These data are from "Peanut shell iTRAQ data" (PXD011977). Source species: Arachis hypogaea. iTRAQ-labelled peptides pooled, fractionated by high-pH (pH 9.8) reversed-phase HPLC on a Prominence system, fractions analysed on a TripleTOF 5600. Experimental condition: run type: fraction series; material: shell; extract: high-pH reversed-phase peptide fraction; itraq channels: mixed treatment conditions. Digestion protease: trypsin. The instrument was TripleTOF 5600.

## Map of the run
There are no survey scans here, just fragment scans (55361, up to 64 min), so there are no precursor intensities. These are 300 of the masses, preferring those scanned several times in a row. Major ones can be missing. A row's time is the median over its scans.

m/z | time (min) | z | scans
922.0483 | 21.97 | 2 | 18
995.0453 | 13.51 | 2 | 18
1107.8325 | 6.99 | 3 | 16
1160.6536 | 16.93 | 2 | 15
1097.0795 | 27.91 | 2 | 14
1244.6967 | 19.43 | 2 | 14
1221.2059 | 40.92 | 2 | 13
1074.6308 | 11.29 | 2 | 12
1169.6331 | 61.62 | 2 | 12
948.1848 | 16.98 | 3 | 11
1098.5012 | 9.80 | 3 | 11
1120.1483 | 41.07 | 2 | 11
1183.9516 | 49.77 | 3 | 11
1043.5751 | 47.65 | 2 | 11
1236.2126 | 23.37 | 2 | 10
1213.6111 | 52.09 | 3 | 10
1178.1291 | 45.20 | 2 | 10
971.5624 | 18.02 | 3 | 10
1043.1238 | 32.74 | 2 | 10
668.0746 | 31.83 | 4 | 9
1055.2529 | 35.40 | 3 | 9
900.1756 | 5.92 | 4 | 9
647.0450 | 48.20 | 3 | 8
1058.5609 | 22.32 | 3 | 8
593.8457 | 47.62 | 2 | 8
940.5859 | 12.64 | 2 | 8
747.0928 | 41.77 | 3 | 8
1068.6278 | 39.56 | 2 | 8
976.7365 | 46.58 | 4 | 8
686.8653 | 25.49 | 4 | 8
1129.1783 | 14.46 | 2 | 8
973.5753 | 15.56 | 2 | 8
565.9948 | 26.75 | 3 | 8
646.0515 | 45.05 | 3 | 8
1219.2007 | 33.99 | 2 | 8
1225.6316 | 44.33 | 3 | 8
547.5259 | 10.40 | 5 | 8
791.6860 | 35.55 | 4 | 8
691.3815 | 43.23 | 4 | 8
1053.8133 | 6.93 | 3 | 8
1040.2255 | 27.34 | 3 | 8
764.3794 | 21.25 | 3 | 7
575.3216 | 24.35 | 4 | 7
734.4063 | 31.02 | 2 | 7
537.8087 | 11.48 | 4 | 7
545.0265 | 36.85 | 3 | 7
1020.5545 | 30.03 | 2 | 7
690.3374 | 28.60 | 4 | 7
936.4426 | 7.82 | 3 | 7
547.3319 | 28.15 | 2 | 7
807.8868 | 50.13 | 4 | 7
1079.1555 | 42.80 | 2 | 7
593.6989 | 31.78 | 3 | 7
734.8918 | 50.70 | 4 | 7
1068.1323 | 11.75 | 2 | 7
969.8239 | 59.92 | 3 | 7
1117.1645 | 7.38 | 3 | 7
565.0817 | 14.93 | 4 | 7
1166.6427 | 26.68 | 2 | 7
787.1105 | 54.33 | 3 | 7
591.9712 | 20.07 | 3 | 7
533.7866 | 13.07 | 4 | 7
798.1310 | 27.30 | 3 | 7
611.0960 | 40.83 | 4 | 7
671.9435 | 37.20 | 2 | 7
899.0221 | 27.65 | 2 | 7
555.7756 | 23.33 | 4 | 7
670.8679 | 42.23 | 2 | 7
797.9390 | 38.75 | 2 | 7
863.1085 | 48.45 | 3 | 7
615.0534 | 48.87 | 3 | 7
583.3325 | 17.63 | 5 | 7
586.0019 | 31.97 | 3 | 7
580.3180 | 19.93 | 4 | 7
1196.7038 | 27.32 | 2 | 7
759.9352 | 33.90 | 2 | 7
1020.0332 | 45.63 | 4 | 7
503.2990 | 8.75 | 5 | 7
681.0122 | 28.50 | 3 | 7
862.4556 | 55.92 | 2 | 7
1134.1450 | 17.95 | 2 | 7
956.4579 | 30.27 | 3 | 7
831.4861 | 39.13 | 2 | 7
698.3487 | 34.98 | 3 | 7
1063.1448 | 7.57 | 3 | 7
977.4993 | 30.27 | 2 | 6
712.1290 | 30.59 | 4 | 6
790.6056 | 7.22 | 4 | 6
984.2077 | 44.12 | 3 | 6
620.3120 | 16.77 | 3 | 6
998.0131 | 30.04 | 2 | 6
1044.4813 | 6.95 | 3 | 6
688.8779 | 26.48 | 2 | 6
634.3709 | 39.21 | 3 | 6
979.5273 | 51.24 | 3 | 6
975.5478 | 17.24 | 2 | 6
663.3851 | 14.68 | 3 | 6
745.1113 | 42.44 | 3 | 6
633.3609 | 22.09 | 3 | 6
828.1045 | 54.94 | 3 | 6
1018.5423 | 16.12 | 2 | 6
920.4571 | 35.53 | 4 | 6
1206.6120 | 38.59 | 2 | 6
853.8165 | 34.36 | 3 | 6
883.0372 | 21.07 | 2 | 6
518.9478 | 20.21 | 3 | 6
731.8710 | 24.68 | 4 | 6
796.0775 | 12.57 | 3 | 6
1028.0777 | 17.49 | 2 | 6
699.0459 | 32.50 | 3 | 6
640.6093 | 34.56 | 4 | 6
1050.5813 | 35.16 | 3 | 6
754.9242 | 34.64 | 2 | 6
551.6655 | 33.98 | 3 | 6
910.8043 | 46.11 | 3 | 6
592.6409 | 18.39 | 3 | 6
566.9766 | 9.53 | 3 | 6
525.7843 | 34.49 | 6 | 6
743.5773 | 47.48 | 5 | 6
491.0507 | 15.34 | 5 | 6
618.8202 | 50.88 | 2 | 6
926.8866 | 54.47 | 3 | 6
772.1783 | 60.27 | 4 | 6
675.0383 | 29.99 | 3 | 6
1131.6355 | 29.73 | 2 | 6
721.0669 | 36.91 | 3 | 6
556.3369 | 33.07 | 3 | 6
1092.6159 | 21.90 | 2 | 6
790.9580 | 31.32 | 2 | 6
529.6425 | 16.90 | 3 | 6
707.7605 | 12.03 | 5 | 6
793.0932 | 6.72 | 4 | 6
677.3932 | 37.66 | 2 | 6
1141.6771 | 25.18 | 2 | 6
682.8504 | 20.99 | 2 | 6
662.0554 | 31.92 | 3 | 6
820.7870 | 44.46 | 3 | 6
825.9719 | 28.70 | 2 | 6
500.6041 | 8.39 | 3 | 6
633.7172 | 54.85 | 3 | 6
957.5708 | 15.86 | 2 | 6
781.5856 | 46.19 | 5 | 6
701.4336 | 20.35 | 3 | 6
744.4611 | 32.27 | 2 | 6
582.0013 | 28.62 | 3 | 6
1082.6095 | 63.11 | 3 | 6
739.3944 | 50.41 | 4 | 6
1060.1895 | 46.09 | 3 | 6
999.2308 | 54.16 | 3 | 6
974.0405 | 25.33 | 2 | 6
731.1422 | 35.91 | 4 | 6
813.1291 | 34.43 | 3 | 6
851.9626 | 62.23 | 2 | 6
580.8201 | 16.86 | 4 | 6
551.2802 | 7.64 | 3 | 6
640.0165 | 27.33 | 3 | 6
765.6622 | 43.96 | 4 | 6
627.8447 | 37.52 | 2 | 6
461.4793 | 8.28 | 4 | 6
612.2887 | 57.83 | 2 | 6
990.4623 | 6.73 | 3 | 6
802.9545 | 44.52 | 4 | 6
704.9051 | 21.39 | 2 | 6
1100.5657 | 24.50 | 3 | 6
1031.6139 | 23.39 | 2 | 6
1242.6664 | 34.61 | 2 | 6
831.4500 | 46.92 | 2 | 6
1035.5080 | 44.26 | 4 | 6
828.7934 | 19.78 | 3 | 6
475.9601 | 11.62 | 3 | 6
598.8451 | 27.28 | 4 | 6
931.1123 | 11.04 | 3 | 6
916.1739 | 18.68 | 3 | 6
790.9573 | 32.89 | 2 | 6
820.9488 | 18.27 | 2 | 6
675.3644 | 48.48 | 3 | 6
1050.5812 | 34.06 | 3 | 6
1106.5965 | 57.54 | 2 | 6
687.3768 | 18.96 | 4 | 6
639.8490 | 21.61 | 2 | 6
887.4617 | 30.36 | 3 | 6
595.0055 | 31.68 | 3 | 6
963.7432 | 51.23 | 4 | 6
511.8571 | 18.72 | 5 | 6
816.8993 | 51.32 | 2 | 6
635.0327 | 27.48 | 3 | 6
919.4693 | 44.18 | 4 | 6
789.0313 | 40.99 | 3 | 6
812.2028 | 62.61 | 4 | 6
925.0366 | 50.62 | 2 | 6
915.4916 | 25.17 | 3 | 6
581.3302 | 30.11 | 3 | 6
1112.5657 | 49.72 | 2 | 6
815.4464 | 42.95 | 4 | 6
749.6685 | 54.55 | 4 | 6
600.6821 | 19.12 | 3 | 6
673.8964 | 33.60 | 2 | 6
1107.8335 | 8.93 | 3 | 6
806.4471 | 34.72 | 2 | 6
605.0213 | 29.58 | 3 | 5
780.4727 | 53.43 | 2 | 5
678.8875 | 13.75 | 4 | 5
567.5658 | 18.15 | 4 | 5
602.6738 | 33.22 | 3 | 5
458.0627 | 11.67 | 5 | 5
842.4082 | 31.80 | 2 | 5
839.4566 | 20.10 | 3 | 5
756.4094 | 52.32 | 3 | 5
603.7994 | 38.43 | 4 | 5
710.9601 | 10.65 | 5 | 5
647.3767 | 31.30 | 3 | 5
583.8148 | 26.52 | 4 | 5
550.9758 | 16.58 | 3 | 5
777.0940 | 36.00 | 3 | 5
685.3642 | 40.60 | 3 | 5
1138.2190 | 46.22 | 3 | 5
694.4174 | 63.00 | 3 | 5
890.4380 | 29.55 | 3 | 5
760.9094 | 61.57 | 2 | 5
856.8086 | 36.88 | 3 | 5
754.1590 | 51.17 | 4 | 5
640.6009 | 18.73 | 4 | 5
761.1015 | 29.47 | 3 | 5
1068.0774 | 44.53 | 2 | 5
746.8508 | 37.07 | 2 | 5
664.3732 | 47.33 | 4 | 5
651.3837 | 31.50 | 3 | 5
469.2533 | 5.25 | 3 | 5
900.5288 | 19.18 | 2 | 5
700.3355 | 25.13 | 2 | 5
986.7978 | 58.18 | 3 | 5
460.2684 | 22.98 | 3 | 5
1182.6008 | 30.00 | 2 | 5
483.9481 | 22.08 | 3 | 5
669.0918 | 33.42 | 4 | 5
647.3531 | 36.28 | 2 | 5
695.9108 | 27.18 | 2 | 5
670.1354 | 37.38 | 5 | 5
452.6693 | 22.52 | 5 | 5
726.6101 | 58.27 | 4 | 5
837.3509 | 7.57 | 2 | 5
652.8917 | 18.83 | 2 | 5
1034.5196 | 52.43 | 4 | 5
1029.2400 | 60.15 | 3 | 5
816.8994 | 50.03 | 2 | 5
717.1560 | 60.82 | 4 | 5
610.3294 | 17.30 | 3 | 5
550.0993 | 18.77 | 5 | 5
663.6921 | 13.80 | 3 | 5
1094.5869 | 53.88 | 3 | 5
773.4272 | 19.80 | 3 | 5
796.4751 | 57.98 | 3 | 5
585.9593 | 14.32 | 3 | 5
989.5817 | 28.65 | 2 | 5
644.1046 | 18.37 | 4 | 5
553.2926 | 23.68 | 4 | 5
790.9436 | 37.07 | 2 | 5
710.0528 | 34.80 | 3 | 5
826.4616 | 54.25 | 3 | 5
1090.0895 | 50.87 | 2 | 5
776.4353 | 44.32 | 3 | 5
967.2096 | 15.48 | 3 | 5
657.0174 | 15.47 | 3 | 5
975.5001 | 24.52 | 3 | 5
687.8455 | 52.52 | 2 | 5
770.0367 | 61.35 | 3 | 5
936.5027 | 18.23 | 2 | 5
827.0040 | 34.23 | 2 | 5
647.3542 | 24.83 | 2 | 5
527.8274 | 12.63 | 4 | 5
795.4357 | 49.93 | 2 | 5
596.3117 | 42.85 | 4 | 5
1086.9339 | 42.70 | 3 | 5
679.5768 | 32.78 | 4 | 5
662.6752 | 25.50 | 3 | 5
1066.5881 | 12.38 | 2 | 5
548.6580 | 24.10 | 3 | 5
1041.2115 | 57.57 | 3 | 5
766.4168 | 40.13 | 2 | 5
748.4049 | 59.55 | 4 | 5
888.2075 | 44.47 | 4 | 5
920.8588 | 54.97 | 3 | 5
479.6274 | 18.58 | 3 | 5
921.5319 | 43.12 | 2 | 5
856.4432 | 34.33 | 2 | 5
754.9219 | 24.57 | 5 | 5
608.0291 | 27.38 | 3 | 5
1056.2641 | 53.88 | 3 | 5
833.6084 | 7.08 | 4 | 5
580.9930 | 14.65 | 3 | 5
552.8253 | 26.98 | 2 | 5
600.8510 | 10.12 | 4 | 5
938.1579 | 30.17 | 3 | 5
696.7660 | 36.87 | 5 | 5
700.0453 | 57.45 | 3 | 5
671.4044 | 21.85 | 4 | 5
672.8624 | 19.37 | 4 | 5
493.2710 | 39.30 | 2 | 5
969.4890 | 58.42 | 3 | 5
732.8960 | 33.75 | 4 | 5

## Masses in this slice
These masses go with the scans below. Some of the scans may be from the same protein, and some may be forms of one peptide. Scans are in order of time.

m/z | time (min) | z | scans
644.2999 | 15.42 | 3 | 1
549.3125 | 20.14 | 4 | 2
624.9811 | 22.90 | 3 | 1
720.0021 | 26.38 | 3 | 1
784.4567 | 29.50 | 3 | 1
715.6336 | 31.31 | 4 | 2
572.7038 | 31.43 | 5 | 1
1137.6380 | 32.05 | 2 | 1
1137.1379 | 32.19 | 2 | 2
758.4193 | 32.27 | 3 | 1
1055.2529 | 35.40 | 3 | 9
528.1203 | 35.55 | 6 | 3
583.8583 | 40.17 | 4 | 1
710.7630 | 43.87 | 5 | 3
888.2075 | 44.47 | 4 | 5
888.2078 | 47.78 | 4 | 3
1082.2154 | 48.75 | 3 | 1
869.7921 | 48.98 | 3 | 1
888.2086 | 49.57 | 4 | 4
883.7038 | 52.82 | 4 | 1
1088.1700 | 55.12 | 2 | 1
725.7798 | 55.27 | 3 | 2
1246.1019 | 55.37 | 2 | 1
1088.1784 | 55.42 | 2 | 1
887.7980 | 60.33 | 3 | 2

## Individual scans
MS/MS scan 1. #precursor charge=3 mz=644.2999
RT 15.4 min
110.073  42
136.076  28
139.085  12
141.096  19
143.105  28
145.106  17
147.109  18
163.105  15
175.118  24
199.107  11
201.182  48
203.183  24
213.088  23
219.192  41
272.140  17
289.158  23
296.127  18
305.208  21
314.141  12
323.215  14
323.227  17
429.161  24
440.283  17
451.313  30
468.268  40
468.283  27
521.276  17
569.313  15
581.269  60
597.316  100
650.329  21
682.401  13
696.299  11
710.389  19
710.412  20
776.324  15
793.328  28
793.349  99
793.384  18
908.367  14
Explained peaks:
175.118,y_1
289.158,y_2
581.269,y_4
696.299,y_5
793.349,y_6
908.367,y_7
468.283,b_1
597.316,b_2
710.412,b_3
272.140,y_2-NH3
776.324,y_6-NH3
440.283,a_1
569.313,a_2
682.401,a_3
199.107,int(PT)
213.088,int(DP)
429.161,int(PTDD)
136.076,Imm-Y
Assignment: (itraq8)-YELPTDDPDYENR, 99%
From: RING-type E3 ubiquitin transferase (Ahy_B09g099671, A0A444XUJ1)

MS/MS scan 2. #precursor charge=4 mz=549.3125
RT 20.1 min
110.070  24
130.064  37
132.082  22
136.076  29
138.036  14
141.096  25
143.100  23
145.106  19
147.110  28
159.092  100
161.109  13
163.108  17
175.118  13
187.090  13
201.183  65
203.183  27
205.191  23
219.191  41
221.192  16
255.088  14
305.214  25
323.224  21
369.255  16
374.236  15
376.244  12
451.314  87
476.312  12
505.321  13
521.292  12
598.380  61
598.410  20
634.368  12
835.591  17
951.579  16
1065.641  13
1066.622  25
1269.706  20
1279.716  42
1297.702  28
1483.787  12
Explained peaks:
451.314,y_1
598.380,y_2
369.255,b_1²⁺
1066.622,b_4
1297.702,b_7
1483.787,b_8
1269.706,a_7
159.092,Imm-W
Assignment: (itraq8)-K(itraq8)VDDSGSWIFK(itraq8), 99%
From: DUF7705 domain-containing protein (Ahy_B06g080789, A0A444YJ11)

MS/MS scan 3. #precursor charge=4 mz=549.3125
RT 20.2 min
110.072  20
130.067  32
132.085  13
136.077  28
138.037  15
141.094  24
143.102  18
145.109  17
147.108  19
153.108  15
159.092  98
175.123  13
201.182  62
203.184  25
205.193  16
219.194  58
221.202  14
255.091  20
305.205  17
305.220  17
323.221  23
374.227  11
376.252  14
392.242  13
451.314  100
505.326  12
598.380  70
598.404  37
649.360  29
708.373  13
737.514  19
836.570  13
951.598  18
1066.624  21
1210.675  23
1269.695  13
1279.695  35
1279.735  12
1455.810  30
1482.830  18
The same precursor as scan 2 and at about the same time. Recurring here: scan 2's b_4, y_1 and y_2.
Explained peaks:
451.314,y_1
598.380,y_2
836.570,b_2
951.598,b_3
1066.624,b_4
1210.675,b_6
649.360,b_7²⁺
1279.695,b_7-H2O
159.092,Imm-W
Assignment: (itraq8)-K(itraq8)VDDSGSWIFK(itraq8), 99%
From: DUF7705 domain-containing protein (Ahy_B06g080789, A0A444YJ11)

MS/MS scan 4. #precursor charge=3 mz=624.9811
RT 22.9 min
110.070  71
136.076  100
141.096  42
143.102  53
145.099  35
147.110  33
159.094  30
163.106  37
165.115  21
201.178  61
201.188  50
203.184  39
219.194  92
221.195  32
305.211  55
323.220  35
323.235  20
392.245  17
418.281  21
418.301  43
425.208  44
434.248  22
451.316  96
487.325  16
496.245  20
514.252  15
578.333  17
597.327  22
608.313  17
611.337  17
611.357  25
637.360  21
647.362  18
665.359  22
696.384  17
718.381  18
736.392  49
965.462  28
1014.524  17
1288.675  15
Explained peaks:
451.316,y_1
611.357,y_2
418.301,b_1
578.333,b_2
665.359,b_3
736.392,b_4
718.381,b_4-H2O
637.360,a_3
136.076,Imm-Y
305.211,tag ion
Assignment: (itraq8)-IC(cam)SAYDTFC(cam)K(itraq8), 99%
From: CASP-like protein (Ahy_A01g000918, A0A445ELH7)

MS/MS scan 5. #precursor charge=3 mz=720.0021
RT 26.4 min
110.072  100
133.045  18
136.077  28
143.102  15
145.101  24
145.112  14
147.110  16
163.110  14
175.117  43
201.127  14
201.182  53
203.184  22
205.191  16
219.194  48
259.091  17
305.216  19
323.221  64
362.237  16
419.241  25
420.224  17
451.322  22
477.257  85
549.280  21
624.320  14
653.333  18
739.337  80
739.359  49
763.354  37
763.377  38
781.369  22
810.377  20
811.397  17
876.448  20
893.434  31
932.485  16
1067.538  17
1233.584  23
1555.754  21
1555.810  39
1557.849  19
Explained peaks:
175.117,y_1
419.241,y_3
763.377,y_7
876.448,y_8
549.280,b_2
110.072,Imm-H
136.077,Imm-Y
Assignment: (itraq8)-DEYC(cam)LC(cam)HLATGDMLR, 90%
From: adenylate kinase (Ahy_A01g002415, A0A445ER63)

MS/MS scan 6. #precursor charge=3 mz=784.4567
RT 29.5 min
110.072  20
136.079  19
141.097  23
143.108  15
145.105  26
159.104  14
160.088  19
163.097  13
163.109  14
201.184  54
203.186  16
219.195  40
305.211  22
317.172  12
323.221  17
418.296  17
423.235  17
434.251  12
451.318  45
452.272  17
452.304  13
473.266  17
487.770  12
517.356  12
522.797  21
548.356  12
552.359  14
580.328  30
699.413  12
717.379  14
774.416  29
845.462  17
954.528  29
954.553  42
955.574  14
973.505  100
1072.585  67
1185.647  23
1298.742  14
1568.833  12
Explained peaks:
451.318,y_1
552.359,y_2
954.553,y_6
774.416,b_4
845.462,b_5
423.235,b_5²⁺
973.505,b_6
1072.585,b_7
1185.647,b_8
1298.742,b_9
699.413,b_10²⁺
110.072,Imm-H
305.211,tag ion
Assignment: (itraq8)-FQHGAQVLLVPSAFTK(itraq8), 99%
From: CN hydrolase domain-containing protein (Ahy_B09g099521, A0A444XU14)

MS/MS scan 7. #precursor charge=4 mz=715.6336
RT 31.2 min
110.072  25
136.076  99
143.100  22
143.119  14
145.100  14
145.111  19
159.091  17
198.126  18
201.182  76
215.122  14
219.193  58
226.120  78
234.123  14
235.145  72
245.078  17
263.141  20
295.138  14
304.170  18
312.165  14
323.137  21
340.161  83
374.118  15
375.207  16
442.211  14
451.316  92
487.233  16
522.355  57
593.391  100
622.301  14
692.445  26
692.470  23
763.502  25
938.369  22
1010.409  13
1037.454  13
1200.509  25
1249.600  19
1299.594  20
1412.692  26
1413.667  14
Explained peaks:
451.316,y_1
522.355,y_2
593.391,y_3
692.470,y_4
763.502,y_5
263.141,b_2
1200.509,b_10
1299.594,b_11
1412.692,b_12
235.145,a_2
198.126,int(PQ-CO)
226.120,int(PQ)
245.078,int(DE)
340.161,int(PQN)
487.233,int(PQNF)
110.072,Imm-H
136.076,Imm-Y
Assignment: VYDEELQEGHVLVVPQNFAVAAK(itraq8), 90%
From: Iso-Ara h3 (Q0GM57)

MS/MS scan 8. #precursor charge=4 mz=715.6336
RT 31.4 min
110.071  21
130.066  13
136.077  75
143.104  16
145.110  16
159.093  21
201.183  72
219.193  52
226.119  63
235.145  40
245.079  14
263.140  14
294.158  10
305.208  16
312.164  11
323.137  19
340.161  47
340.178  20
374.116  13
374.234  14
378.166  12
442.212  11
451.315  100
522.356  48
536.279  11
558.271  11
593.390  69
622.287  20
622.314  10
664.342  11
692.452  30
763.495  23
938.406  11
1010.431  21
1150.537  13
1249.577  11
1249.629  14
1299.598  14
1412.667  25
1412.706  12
The same precursor as scan 7 and at about the same time. The peaks in common include scan 7's b_2, b_11, b_12, y_1, y_2, y_3 and y_5.
Explained peaks:
451.315,y_1
522.356,y_2
593.390,y_3
692.452,y_4
763.495,y_5
263.140,b_2
378.166,b_3
1299.598,b_11
1412.667,b_12
235.145,a_2
226.119,int(PQ)
294.158,int(GHV)
340.161,int(PQN)
374.116,int(DEE)
110.071,Imm-H
136.077,Imm-Y
Assignment: VYDEELQEGHVLVVPQNFAVAAK(itraq8), 90%
From: Iso-Ara h3 (Q0GM57)

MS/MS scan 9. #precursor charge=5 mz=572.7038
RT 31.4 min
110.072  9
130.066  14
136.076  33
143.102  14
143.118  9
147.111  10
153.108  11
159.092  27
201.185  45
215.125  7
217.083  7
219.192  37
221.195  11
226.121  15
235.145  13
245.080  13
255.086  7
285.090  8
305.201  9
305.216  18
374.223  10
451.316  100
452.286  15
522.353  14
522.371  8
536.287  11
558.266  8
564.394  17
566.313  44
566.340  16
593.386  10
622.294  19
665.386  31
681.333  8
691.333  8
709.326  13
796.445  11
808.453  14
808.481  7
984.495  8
The same neutral mass as scan 7, in a different charge state and at about the same time. The peaks in common include that scan's y_1, y_2 and y_3.
Explained peaks:
451.316,y_1
522.353,y_2
593.386,y_3
235.145,a_2
558.266,int(PQNFA)
110.072,Imm-H
136.076,Imm-Y
Assignment: VYDEELQEGHVLVVPQNFAVAAK(itraq8), 60%
From: Iso-Ara h3 (Q0GM57), if the peptide is right

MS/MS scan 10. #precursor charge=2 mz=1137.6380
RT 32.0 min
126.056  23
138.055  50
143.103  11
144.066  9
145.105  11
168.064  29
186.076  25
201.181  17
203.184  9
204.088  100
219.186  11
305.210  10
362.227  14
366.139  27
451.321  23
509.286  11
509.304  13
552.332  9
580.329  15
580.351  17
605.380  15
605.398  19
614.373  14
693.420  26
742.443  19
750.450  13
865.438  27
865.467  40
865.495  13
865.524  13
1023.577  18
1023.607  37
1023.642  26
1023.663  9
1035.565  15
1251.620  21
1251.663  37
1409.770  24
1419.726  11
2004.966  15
Explained peaks:
451.321,y_1
614.373,y_2
742.443,y_3
1023.607,y_6
1409.770,y_10
362.227,b_1
509.304,b_2
580.329,b_3
693.420,b_4
750.450,b_5
865.467,b_6
1035.565,b_8
1251.663,b_10
1419.726,b_12
552.332,a_3
305.210,tag ion
Assignment: (itraq8)-GFAIGN(deam)GLTDPAIQYK(itraq8), 99%
From: Carboxypeptidase (Ahy_A02g007846, A0A445EDI6)

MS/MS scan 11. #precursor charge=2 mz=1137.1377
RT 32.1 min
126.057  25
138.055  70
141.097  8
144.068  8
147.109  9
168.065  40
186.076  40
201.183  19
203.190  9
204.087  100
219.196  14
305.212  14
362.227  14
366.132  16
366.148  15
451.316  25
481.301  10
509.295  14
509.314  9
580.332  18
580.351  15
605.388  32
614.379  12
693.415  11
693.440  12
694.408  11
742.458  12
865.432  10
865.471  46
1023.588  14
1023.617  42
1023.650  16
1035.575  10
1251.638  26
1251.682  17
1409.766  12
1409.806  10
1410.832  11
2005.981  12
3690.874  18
Compared with scan 10, the neutral mass is about 1.00 Da lighter. The peaks in common include scan 10's b_1, b_2, b_3, b_4, y_1, y_2 and y_6.
Explained peaks:
451.316,y_1
614.379,y_2
1023.617,y_6
1409.806,y_10
362.227,b_1
509.295,b_2
580.332,b_3
693.415,b_4
481.301,a_2
305.212,tag ion
Assignment: (itraq8)-GFAIGNGLTDPAIQYK(itraq8), 90%
From: Carboxypeptidase (Ahy_A02g007846, A0A445EDI6)

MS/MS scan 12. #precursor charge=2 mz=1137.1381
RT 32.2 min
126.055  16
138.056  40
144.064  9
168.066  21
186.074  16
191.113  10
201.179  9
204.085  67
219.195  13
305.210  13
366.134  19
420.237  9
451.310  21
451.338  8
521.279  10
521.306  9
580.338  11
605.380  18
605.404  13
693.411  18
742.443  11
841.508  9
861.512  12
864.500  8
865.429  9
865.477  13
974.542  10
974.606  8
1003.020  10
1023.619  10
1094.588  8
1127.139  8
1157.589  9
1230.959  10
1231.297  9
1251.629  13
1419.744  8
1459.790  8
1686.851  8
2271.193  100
The same precursor as scan 11 and at about the same time. Recurring here: scan 11's b_3, b_4, y_1 and y_6.
Explained peaks:
451.310,y_1
742.443,y_3
1023.619,y_6
580.338,b_3
693.411,b_4
864.500,b_6
Assignment: (itraq8)-GFAIGNGLTDPAIQYK(itraq8), 90%
From: Carboxypeptidase (Ahy_A02g007846, A0A445EDI6)

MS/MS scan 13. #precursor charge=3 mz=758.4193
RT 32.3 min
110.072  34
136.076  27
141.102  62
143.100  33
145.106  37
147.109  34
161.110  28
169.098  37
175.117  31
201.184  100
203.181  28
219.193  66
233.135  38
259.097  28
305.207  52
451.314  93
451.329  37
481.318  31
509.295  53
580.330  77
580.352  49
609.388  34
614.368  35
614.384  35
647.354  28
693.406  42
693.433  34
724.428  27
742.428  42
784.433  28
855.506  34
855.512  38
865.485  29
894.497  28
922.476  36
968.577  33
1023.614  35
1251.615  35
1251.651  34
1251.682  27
The same neutral mass as scan 11, at another charge and at about the same time. The peaks in common include that scan's b_2, b_3, y_1, y_2 and y_6.
Explained peaks:
451.314,y_1
614.384,y_2
742.428,y_3
855.512,y_4
1023.614,y_6
509.295,b_2
580.330,b_3
693.433,b_4
136.076,Imm-Y
305.207,tag ion
Assignment: (itraq8)-GFAIGNGLTDPAIQYK(itraq8), 99%
From: Carboxypeptidase (Ahy_A02g007846, A0A445EDI6)

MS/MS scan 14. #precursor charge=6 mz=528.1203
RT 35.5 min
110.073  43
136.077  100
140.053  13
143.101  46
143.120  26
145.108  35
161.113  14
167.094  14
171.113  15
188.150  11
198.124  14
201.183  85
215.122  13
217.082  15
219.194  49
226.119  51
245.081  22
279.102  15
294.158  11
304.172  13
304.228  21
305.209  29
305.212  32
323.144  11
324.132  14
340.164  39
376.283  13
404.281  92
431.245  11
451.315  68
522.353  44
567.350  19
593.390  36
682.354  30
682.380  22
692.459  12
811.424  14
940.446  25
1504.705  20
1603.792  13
Against scan 7, the neutral mass is about 304.17 Da heavier. The peaks in common include scan 7's y_1, y_2, y_3 and y_4. Shifted by that mass: that scan's b_10 to 1504.705, b_11 to 1603.792.
Explained peaks:
451.315,y_1
522.353,y_2
593.390,y_3
692.459,y_4
404.281,b_1
567.350,b_2
682.380,b_3
811.424,b_4
940.446,b_5
1504.705,b_10
1603.792,b_11
376.283,a_1
171.113,int(AV)
198.124,int(PQ-CO)
226.119,int(PQ)
294.158,int(GHV)
324.132,int(EGH)
340.164,int(PQN)
110.073,Imm-H
136.077,Imm-Y
305.212,tag ion
Assignment: (itraq8)-VYDEELQEGHVLVVPQNFAVAAK(itraq8), 99%
From: Iso-Ara h3 (Q0GM57)

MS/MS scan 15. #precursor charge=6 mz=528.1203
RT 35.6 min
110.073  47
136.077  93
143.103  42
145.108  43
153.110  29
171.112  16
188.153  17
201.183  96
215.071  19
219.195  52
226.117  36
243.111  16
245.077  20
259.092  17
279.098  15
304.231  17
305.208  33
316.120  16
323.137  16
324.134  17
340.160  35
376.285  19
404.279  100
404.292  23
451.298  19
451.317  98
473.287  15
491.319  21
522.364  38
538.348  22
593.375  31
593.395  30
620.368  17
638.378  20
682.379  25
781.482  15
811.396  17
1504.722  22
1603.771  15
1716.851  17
Same precursor as scan 14 and at about the same time. Shared peaks include scan 14's b_1, b_3, b_10, b_11, y_1, y_2 and y_3.
Explained peaks:
451.317,y_1
522.364,y_2
593.395,y_3
404.279,b_1
682.379,b_3
1504.722,b_10
1603.771,b_11
1716.851,b_12
376.285,a_1
171.112,int(AV)
226.117,int(PQ)
243.111,int(QN)
245.077,int(DE)
259.092,int(EE)
279.098,int(YD)
340.160,int(PQN)
110.073,Imm-H
136.077,Imm-Y
Assignment: (itraq8)-VYDEELQEGHVLVVPQNFAVAAK(itraq8), 90%
From: Iso-Ara h3 (Q0GM57)

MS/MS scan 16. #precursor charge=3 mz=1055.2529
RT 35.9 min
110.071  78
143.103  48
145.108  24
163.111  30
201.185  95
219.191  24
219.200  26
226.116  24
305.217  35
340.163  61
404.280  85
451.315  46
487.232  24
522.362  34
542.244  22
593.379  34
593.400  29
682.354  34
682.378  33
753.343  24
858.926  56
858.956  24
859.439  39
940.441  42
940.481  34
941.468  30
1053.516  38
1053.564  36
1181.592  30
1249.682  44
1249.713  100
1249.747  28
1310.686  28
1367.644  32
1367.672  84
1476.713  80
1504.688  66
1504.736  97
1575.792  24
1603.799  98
Same neutral mass as scan 14, in a different charge state and at about the same time. The peaks in common include that scan's b_1, b_3, b_5, b_10, b_11, y_1, y_2 and y_3.
Explained peaks:
451.315,y_1
522.362,y_2
593.400,y_3
1249.713,y_9
404.280,b_1
682.378,b_3
940.441,b_5
1053.564,b_6
1181.592,b_7
1367.672,b_9
1504.736,b_10
1603.799,b_11
858.956,b_12²⁺
340.163,int(PQN)
487.232,int(PQNF)
110.071,Imm-H
305.217,tag ion
Assignment: (itraq8)-VYDEELQEGHVLVVPQNFAVAAK(itraq8), 99%
From: Iso-Ara h3 (Q0GM57)

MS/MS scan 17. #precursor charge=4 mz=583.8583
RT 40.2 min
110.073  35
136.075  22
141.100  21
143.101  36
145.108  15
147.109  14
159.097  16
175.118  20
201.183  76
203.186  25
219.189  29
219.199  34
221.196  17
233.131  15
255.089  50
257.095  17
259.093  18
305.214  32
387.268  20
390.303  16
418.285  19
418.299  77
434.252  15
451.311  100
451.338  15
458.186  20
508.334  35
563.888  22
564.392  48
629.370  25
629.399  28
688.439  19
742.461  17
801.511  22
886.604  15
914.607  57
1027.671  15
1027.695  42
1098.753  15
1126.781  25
Explained peaks:
451.311,y_1
564.392,y_2
688.439,b_3
801.511,b_4
914.607,b_5
1027.695,b_6
1126.781,b_7
563.888,b_7²⁺
305.214,tag ion
Assignment: (itraq8)-RLNLLLVPAC(cam)ELAIK(itraq8) picked at isotope +1, 99%
From: Carboxypeptidase (Ahy_A02g007846, A0A445EDI6)

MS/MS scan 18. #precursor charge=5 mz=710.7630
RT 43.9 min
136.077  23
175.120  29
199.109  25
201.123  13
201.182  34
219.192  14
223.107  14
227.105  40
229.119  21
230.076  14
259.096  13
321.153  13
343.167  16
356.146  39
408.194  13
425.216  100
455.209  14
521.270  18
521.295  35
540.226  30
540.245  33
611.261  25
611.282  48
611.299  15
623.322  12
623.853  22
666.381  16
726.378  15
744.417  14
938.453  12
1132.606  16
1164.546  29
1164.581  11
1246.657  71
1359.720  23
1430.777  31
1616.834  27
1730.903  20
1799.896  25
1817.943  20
Explained peaks:
175.120,y_1
425.216,y_3
540.245,y_4
611.282,y_5
938.453,y_8
1164.546,y_10
521.295,b_2
1132.606,b_8
1246.657,b_9
1430.777,b_11
744.417,b_12²⁺
1616.834,b_13
1730.903,b_14
1817.943,b_15
321.153,y_2-NH3
408.194,y_3-NH3
1799.896,b_15-H2O
199.109,int(PE-CO)
201.123,int(SI)
227.105,int(PE)
229.119,int(ID)
230.076,int(DN)
356.146,int(PEE)
136.077,Imm-Y
Assignment: (itraq8)-TDSRPSIANLAGENSIIDNLPEEVVAN(deam)SYR, 90%
From: Iso-Ara h3 (Q0GM57)

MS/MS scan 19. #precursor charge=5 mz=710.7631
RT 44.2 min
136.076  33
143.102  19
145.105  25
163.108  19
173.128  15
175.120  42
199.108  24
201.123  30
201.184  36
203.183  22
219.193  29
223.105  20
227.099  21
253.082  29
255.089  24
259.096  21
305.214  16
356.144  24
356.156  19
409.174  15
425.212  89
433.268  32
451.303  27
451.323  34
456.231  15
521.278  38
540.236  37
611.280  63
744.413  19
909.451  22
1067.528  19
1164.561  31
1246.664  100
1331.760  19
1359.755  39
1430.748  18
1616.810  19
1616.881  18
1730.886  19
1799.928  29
Same precursor as scan 18 and at about the same time. Shared peaks include that scan's b_9, b_12²⁺, b_14, y_1, y_3, y_4, y_5 and y_10.
Explained peaks:
175.120,y_1
425.212,y_3
540.236,y_4
611.280,y_5
1164.561,y_10
521.278,b_2
1246.664,b_9
1359.755,b_10
744.413,b_12²⁺
1616.881,b_13
1730.886,b_14
909.451,b_15²⁺
1799.928,b_15-H2O
1331.760,a_10
173.128,int(SI-CO)
201.123,int(SI)
356.144,int(PEE)
136.076,Imm-Y
305.214,tag ion
Assignment: (itraq8)-TDSRPSIANLAGENSIIDNLPEEVVAN(deam)SYR, 90%
From: Iso-Ara h3 (Q0GM57)

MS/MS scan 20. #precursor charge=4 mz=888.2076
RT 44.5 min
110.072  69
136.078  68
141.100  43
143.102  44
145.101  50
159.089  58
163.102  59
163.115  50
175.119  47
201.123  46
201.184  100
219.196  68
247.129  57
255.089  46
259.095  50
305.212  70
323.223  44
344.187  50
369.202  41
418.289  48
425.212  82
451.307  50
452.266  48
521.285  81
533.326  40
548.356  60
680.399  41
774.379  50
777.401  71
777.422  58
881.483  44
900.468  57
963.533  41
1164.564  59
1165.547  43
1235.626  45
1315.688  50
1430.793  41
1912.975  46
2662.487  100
Explained peaks:
175.119,y_1
425.212,y_3
1164.564,y_10
521.285,b_2
1430.793,b_11
900.468,b_15-H2O²⁺
1912.975,b_16-H2O
136.078,Imm-Y
305.212,tag ion
Assignment: (itraq8)-TDSRPSIANLAGENSIIDNLPEEVVAN(deam)SYR, 45%
From: Iso-Ara h3 (Q0GM57), if the peptide is right

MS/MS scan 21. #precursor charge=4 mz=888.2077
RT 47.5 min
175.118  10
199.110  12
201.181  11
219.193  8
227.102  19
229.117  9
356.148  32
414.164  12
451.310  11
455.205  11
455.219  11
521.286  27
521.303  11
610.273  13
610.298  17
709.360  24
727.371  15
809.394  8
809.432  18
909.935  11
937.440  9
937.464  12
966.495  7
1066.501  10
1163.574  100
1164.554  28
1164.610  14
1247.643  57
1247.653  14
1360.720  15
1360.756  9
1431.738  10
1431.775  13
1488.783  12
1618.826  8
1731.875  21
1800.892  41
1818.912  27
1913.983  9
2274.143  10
Explained peaks:
175.118,y_1
610.298,y_5
709.360,y_6
937.464,y_8
1066.501,y_9
1163.574,y_10
1618.826,y_14
521.286,b_2
1247.653,b_9
1360.720,b_10
1431.775,b_11
1488.783,b_12
809.432,b_13²⁺
1731.875,b_14
1818.912,b_15
966.495,b_16²⁺
2274.143,b_19
1800.892,b_15-H2O
1913.983,b_16-H2O
227.102,int(PE)
229.117,int(N(deam)L)
Assignment: (itraq8)-TDSRPSIAN(deam)LAGENSIIDNLPEEVVANSYR, 90%
From: Iso-Ara h3 (Q0GM57)

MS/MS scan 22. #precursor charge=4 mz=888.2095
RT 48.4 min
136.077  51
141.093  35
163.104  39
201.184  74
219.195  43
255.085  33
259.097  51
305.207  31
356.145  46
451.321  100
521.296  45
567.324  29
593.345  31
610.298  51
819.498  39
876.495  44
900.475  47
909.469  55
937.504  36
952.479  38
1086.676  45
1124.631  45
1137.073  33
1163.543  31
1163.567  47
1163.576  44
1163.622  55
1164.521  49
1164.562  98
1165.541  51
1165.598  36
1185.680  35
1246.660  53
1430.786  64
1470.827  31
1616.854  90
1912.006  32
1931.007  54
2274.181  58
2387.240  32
Explained peaks:
610.298,y_5
1163.567,y_10
521.296,b_2
1246.660,b_9
1430.786,b_11
1616.854,b_13
909.469,b_15²⁺
1931.007,b_16
1137.073,b_19²⁺
900.475,b_15-H2O²⁺
356.145,int(PEE)
136.077,Imm-Y
Assignment: (itraq8)-TDSRPSIANLAGENSIIDNLPEEVVANSYR picked at isotope +1, 65%; else (itraq8)-TDSRPSIANLAGENSIIDN(deam)LPEEVVANSYR, 5%
Either deamidation, or the instrument picked a heavier isotope.
From: Iso-Ara h3 (Q0GM57), if the peptide is right

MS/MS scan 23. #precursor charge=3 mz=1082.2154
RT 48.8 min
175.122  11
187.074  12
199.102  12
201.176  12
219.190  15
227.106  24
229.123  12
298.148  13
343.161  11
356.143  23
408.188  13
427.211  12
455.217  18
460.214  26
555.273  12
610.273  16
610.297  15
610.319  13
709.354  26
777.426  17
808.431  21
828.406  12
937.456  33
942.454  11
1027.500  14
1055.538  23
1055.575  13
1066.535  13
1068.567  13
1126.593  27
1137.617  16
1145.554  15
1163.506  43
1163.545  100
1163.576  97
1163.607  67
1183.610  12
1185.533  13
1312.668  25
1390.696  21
Compared with scan 21, this peptide measures about 305.18 Da lighter. Recurring here: that scan's y_1, y_5, y_6, y_8 and y_10. Moved by the same mass: scan 21's b_10 to 1055.538, b_11 to 1126.593, b_12 to 1183.610.
Explained peaks:
175.122,y_1
610.297,y_5
709.354,y_6
808.431,y_7
937.456,y_8
1066.535,y_9
1163.576,y_10
1390.696,y_12
460.214,b_4
828.406,b_8
942.454,b_9
1055.538,b_10
1126.593,b_11
1183.610,b_12
1312.668,b_13
408.188,y_3-NH3
1145.554,y_10-H2O
555.273,b_11-NH3²⁺
343.161,int(IDN)
356.143,int(PEE)
455.217,int(PEEV)
Assignment: TDSRPSIANLAGENSIIDNLPEEVVANSYR, 99%
From: Iso-Ara h3 (Q0GM57)

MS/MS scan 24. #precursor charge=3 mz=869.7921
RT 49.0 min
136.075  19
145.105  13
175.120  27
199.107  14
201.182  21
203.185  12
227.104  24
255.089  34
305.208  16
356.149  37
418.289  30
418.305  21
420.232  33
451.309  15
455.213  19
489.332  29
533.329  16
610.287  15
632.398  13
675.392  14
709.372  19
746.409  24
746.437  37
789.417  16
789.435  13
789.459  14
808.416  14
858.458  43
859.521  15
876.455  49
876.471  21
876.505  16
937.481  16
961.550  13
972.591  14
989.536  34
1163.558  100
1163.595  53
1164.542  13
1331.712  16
Compared with scan 23, the neutral mass is about 637.27 Da lighter. The peaks in common include that scan's y_1, y_5, y_7 and y_10. Shifted by that mass: scan 23's b_11 to 489.332 (b_2 here), b_13 to 675.392 (b_4 here).
Explained peaks:
175.120,y_1
610.287,y_5
709.372,y_6
808.416,y_7
937.481,y_8
1163.558,y_10
418.289,b_1
489.332,b_2
675.392,b_4
789.435,b_5
876.471,b_6
989.536,b_7
1331.712,b_10
858.458,b_6-H2O
961.550,a_7
455.213,int(PEEV)
136.075,Imm-Y
Assignment: (itraq8)-LAGENSIIDNLPEEVVANSYR, 99%
From: Iso-Ara h3 (Q0GM57)

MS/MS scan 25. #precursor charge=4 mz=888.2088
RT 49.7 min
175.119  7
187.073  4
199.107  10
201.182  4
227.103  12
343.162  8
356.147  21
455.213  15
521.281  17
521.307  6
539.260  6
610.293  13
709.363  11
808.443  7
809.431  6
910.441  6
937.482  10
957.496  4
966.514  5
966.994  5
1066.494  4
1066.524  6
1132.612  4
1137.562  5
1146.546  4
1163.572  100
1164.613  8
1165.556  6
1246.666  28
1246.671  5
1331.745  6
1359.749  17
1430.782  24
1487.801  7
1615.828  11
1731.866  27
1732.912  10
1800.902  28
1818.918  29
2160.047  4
The same precursor as scan 21, but 2 min later. A modification may sit on another residue here, which would move the fragments between the two sites. Recurring here: scan 21's b_15, b_16²⁺, y_1, y_5, y_6, y_8, y_9 and y_10.
Explained peaks:
175.119,y_1
539.260,y_4
610.293,y_5
709.363,y_6
808.443,y_7
937.482,y_8
1066.524,y_9
1163.572,y_10
521.281,b_2
1132.612,b_8
1246.671,b_9
1359.749,b_10
1430.782,b_11
1487.801,b_12
1731.866,b_14
1818.918,b_15
966.514,b_16²⁺
1137.562,b_19²⁺
1146.546,y_10-NH3
1800.902,b_15-H2O
957.496,b_16-H2O²⁺
187.073,int(GE)
199.107,int(PE-CO)
227.103,int(PE)
343.162,int(IDN)
356.147,int(PEE)
455.213,int(PEEV)
Assignment: (itraq8)-TDSRPSIANLAGEN(deam)SIIDNLPEEVVANSYR, 55%; else (itraq8)-TDSRPSIANLAGENSIIDNLPEEVVANSYR picked at isotope +1, 25%; else (itraq8)-TDSRPSIANLAGENSIIDN(deam)LPEEVVANSYR, 10%
From: Iso-Ara h3 (Q0GM57)

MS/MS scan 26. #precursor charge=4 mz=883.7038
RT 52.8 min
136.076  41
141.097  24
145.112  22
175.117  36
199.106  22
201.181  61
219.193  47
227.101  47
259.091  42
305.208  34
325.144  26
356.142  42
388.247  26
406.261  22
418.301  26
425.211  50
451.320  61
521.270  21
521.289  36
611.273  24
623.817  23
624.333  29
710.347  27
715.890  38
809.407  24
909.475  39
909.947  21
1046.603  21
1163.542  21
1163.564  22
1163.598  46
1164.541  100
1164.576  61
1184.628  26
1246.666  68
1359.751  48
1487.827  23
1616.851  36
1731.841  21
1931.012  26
Explained peaks:
175.117,y_1
425.211,y_3
1163.564,y_10
406.261,b_1
521.289,b_2
1246.666,b_9
1359.751,b_10
715.890,b_11²⁺
1487.827,b_12
1616.851,b_13
909.475,b_15²⁺
1931.012,b_16
356.142,int(PEE)
136.076,Imm-Y
Assignment: (itraq8)-TDSRPSIANLAGENSIIDN(-nh3)LPEEVVANSYR, 35%
From: Iso-Ara h3 (Q0GM57), if the peptide is right

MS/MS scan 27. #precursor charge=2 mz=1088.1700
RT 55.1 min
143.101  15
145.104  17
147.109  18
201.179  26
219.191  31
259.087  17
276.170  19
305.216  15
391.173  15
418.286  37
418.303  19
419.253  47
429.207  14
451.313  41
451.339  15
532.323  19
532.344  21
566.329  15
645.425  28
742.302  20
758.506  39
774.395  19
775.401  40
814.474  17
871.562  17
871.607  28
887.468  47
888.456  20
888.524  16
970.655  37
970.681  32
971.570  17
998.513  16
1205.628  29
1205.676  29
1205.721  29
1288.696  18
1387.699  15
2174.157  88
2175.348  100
Explained peaks:
451.313,y_1
1205.676,y_8
418.303,b_1
532.344,b_2
645.425,b_3
758.506,b_4
871.607,b_5
970.655,b_6
2175.348,precursor
Assignment: (itraq8)-LNLLLVPAC(cam)ELAIK(itraq8), 99%
From: Carboxypeptidase (Ahy_A02g007846, A0A445EDI6)

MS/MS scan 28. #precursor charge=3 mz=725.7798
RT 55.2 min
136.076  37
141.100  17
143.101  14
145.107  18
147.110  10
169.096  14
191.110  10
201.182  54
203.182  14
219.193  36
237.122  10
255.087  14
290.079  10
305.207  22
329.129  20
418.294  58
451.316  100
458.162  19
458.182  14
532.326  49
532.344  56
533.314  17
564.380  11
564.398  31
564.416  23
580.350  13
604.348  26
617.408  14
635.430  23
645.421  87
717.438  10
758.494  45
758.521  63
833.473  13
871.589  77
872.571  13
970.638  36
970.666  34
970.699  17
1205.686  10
The same neutral mass as scan 27, in a different charge state and at about the same time. The peaks in common include that scan's b_1, b_2, b_3, b_4, b_5, b_6, y_1 and y_8.
Explained peaks:
451.316,y_1
564.398,y_2
635.430,y_3
1205.686,y_8
418.294,b_1
532.344,b_2
645.421,b_3
758.521,b_4
871.589,b_5
970.666,b_6
141.100,int(PA-CO)
169.096,int(PA)
290.079,int(C(cam)E)
329.129,int(PAC(cam))
Assignment: (itraq8)-LNLLLVPAC(cam)ELAIK(itraq8), 99%
From: Carboxypeptidase (Ahy_A02g007846, A0A445EDI6)

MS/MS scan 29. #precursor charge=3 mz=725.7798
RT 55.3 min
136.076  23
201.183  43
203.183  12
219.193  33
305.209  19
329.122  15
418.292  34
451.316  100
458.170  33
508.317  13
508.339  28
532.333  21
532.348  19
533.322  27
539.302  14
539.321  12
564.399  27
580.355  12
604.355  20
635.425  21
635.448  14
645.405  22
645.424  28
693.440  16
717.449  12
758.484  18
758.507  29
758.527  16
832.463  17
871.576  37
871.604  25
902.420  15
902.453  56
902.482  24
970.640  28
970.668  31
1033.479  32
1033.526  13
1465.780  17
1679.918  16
Same precursor as scan 28 and at about the same time. Shared peaks include that scan's b_1, b_2, b_3, b_4, b_5, b_6, y_1 and y_2.
Explained peaks:
451.316,y_1
564.399,y_2
635.448,y_3
418.292,b_1
532.333,b_2
645.424,b_3
758.507,b_4
871.604,b_5
970.668,b_6
458.170,int(PAC(cam)E)
Assignment: (itraq8)-LNLLLVPAC(cam)ELAIK(itraq8), 99%
From: Carboxypeptidase (Ahy_A02g007846, A0A445EDI6)

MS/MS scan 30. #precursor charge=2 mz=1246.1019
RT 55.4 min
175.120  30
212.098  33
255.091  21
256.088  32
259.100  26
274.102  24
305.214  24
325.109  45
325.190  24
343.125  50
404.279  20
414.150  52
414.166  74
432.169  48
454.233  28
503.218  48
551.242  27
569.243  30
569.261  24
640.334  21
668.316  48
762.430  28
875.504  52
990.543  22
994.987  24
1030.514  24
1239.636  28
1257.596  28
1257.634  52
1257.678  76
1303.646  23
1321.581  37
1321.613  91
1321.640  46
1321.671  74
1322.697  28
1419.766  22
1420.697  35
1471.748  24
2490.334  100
Explained peaks:
175.120,y_1
762.430,y_6
875.504,y_7
990.543,y_8
1321.640,y_11
1420.697,y_12
994.987,y_17²⁺
1030.514,y_18²⁺
274.102,b_3
432.169,b_5
503.218,b_6
1303.646,y_11-H2O
1471.748,y_13-CH4SO
256.088,b_3-H2O
343.125,b_4-H2O
414.166,b_5-H2O
325.190,int(PNL)
454.233,int(PNLE)
569.261,int(PNLED)
Assignment: (ac)-GSSSAAPNLEDVPSM(ox)DLMTELLR, 90%
From: adenylate kinase (Ahy_A01g002415, A0A445ER63)

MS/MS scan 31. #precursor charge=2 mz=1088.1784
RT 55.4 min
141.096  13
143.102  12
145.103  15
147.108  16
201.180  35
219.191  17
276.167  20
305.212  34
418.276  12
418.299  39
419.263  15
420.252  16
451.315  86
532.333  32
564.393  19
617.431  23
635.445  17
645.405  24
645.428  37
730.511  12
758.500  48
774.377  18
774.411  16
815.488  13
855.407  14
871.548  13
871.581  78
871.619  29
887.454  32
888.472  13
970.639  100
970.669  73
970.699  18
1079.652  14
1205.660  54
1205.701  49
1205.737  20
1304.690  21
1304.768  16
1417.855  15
Same precursor as scan 27 and at about the same time. The peaks in common include that scan's b_1, b_2, b_3, b_4, b_6, y_1 and y_8.
Explained peaks:
451.315,y_1
564.393,y_2
635.445,y_3
1205.701,y_8
1304.768,y_9
1417.855,y_10
418.299,b_1
532.333,b_2
645.428,b_3
758.500,b_4
871.581,b_5
970.669,b_6
617.431,a_3
1079.652,precursor-NH3²⁺
305.212,tag ion
Assignment: (itraq8)-LNLLLVPAC(cam)ELAIK(itraq8), 99%
From: Carboxypeptidase (Ahy_A02g007846, A0A445EDI6)

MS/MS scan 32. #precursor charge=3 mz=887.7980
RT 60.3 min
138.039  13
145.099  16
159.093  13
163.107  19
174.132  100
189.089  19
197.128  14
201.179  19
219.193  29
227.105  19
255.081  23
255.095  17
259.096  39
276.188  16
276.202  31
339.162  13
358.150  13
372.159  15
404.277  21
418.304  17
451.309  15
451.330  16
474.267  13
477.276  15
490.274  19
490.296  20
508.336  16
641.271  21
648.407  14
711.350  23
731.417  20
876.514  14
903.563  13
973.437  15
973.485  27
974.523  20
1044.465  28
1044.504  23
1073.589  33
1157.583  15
Explained peaks:
490.274,y_4
731.417,y_6
974.523,y_8
1073.589,y_9
711.350,b_4
1044.504,b_7
1157.583,b_8
Assignment: (itraq8)-GDFSFDALFGNLVNEQLPAFR, 90%
From: tRNA-5-taurinomethyluridine 2-sulfurtransferase (Ahy_A02g009581, A0A445EHG4)

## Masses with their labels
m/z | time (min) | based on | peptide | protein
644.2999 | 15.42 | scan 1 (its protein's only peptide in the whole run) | (itraq8)-YELPTDDPDYENR | RING-type E3 ubiquitin transferase (A0A444XUJ1) (rests on one peptide)
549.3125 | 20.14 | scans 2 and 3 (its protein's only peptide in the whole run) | (itraq8)-K(itraq8)VDDSGSWIFK(itraq8) | DUF7705 domain-containing protein (A0A444YJ11) (rests on one peptide)
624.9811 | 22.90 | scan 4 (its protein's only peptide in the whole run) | (itraq8)-IC(cam)SAYDTFC(cam)K(itraq8) | CASP-like protein (A0A445ELH7) (rests on one peptide)
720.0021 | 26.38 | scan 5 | (itraq8)-DEYC(cam)LC(cam)HLATGDMLR | adenylate kinase (A0A445ER63)
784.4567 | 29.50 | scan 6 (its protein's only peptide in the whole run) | (itraq8)-FQHGAQVLLVPSAFTK(itraq8) | CN hydrolase domain-containing protein (A0A444XU14) (rests on one peptide)
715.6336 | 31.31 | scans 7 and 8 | VYDEELQEGHVLVVPQNFAVAAK(itraq8) | Iso-Ara h3 (Q0GM57)
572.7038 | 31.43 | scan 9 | VYDEELQEGHVLVVPQNFAVAAK(itraq8) (uncertain) | Iso-Ara h3 (Q0GM57), if the peptide is right
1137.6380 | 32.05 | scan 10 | (itraq8)-GFAIGN(deam)GLTDPAIQYK(itraq8) | Carboxypeptidase (A0A445EDI6)
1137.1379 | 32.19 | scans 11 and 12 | (itraq8)-GFAIGNGLTDPAIQYK(itraq8) | Carboxypeptidase (A0A445EDI6)
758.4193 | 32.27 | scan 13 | (itraq8)-GFAIGNGLTDPAIQYK(itraq8) | Carboxypeptidase (A0A445EDI6)
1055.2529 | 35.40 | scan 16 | (itraq8)-VYDEELQEGHVLVVPQNFAVAAK(itraq8) | Iso-Ara h3 (Q0GM57)
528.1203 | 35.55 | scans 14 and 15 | (itraq8)-VYDEELQEGHVLVVPQNFAVAAK(itraq8) | Iso-Ara h3 (Q0GM57)
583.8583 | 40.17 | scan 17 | (itraq8)-RLNLLLVPAC(cam)ELAIK(itraq8) picked at isotope +1 | Carboxypeptidase (A0A445EDI6)
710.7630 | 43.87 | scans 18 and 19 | (itraq8)-TDSRPSIANLAGENSIIDNLPEEVVAN(deam)SYR | Iso-Ara h3 (Q0GM57)
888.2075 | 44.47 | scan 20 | (itraq8)-TDSRPSIANLAGENSIIDNLPEEVVAN(deam)SYR (only a guess) | Iso-Ara h3 (Q0GM57), if the peptide is right
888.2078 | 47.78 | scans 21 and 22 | (itraq8)-TDSRPSIAN(deam)LAGENSIIDNLPEEVVANSYR | Iso-Ara h3 (Q0GM57)
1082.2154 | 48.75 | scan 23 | TDSRPSIANLAGENSIIDNLPEEVVANSYR | Iso-Ara h3 (Q0GM57)
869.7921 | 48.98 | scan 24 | (itraq8)-LAGENSIIDNLPEEVVANSYR | Iso-Ara h3 (Q0GM57)
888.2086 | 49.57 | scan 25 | (itraq8)-TDSRPSIANLAGEN(deam)SIIDNLPEEVVANSYR (modification uncertain) | Iso-Ara h3 (Q0GM57)
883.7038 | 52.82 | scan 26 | (itraq8)-TDSRPSIANLAGENSIIDN(-nh3)LPEEVVANSYR (only a guess) | Iso-Ara h3 (Q0GM57), if the peptide is right
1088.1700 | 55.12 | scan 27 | (itraq8)-LNLLLVPAC(cam)ELAIK(itraq8) | Carboxypeptidase (A0A445EDI6)
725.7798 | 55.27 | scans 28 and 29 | (itraq8)-LNLLLVPAC(cam)ELAIK(itraq8) | Carboxypeptidase (A0A445EDI6)
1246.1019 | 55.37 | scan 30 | (ac)-GSSSAAPNLEDVPSM(ox)DLMTELLR | adenylate kinase (A0A445ER63)
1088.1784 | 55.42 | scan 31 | (itraq8)-LNLLLVPAC(cam)ELAIK(itraq8) | Carboxypeptidase (A0A445EDI6)
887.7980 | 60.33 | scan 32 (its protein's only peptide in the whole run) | (itraq8)-GDFSFDALFGNLVNEQLPAFR | tRNA-5-taurinomethyluridine 2-sulfurtransferase (A0A445EHG4) (rests on one peptide)

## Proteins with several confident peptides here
- Scans 5 and 30: 2 peptides of adenylate kinase (Ahy_A01g002415, A0A445ER63). These scans cover residues 2-24 and 55-69 of its 247 residues.
- Scans 7, 8, 14, 15, 16, 18, 19, 21, 23, 24 and 25: 3 peptides of Iso-Ara h3 (Q0GM57). These scans cover residues 417-439 and 452-481 of its 512 residues. Scans 9, 20, 22 and 26 may belong here too.
- Scans 10, 11, 12, 13, 17, 27, 28, 29 and 31: 3 peptides of Carboxypeptidase (Ahy_A02g007846, A0A445EDI6). These scans cover residues 256-271 and 290-304 of its 509 residues.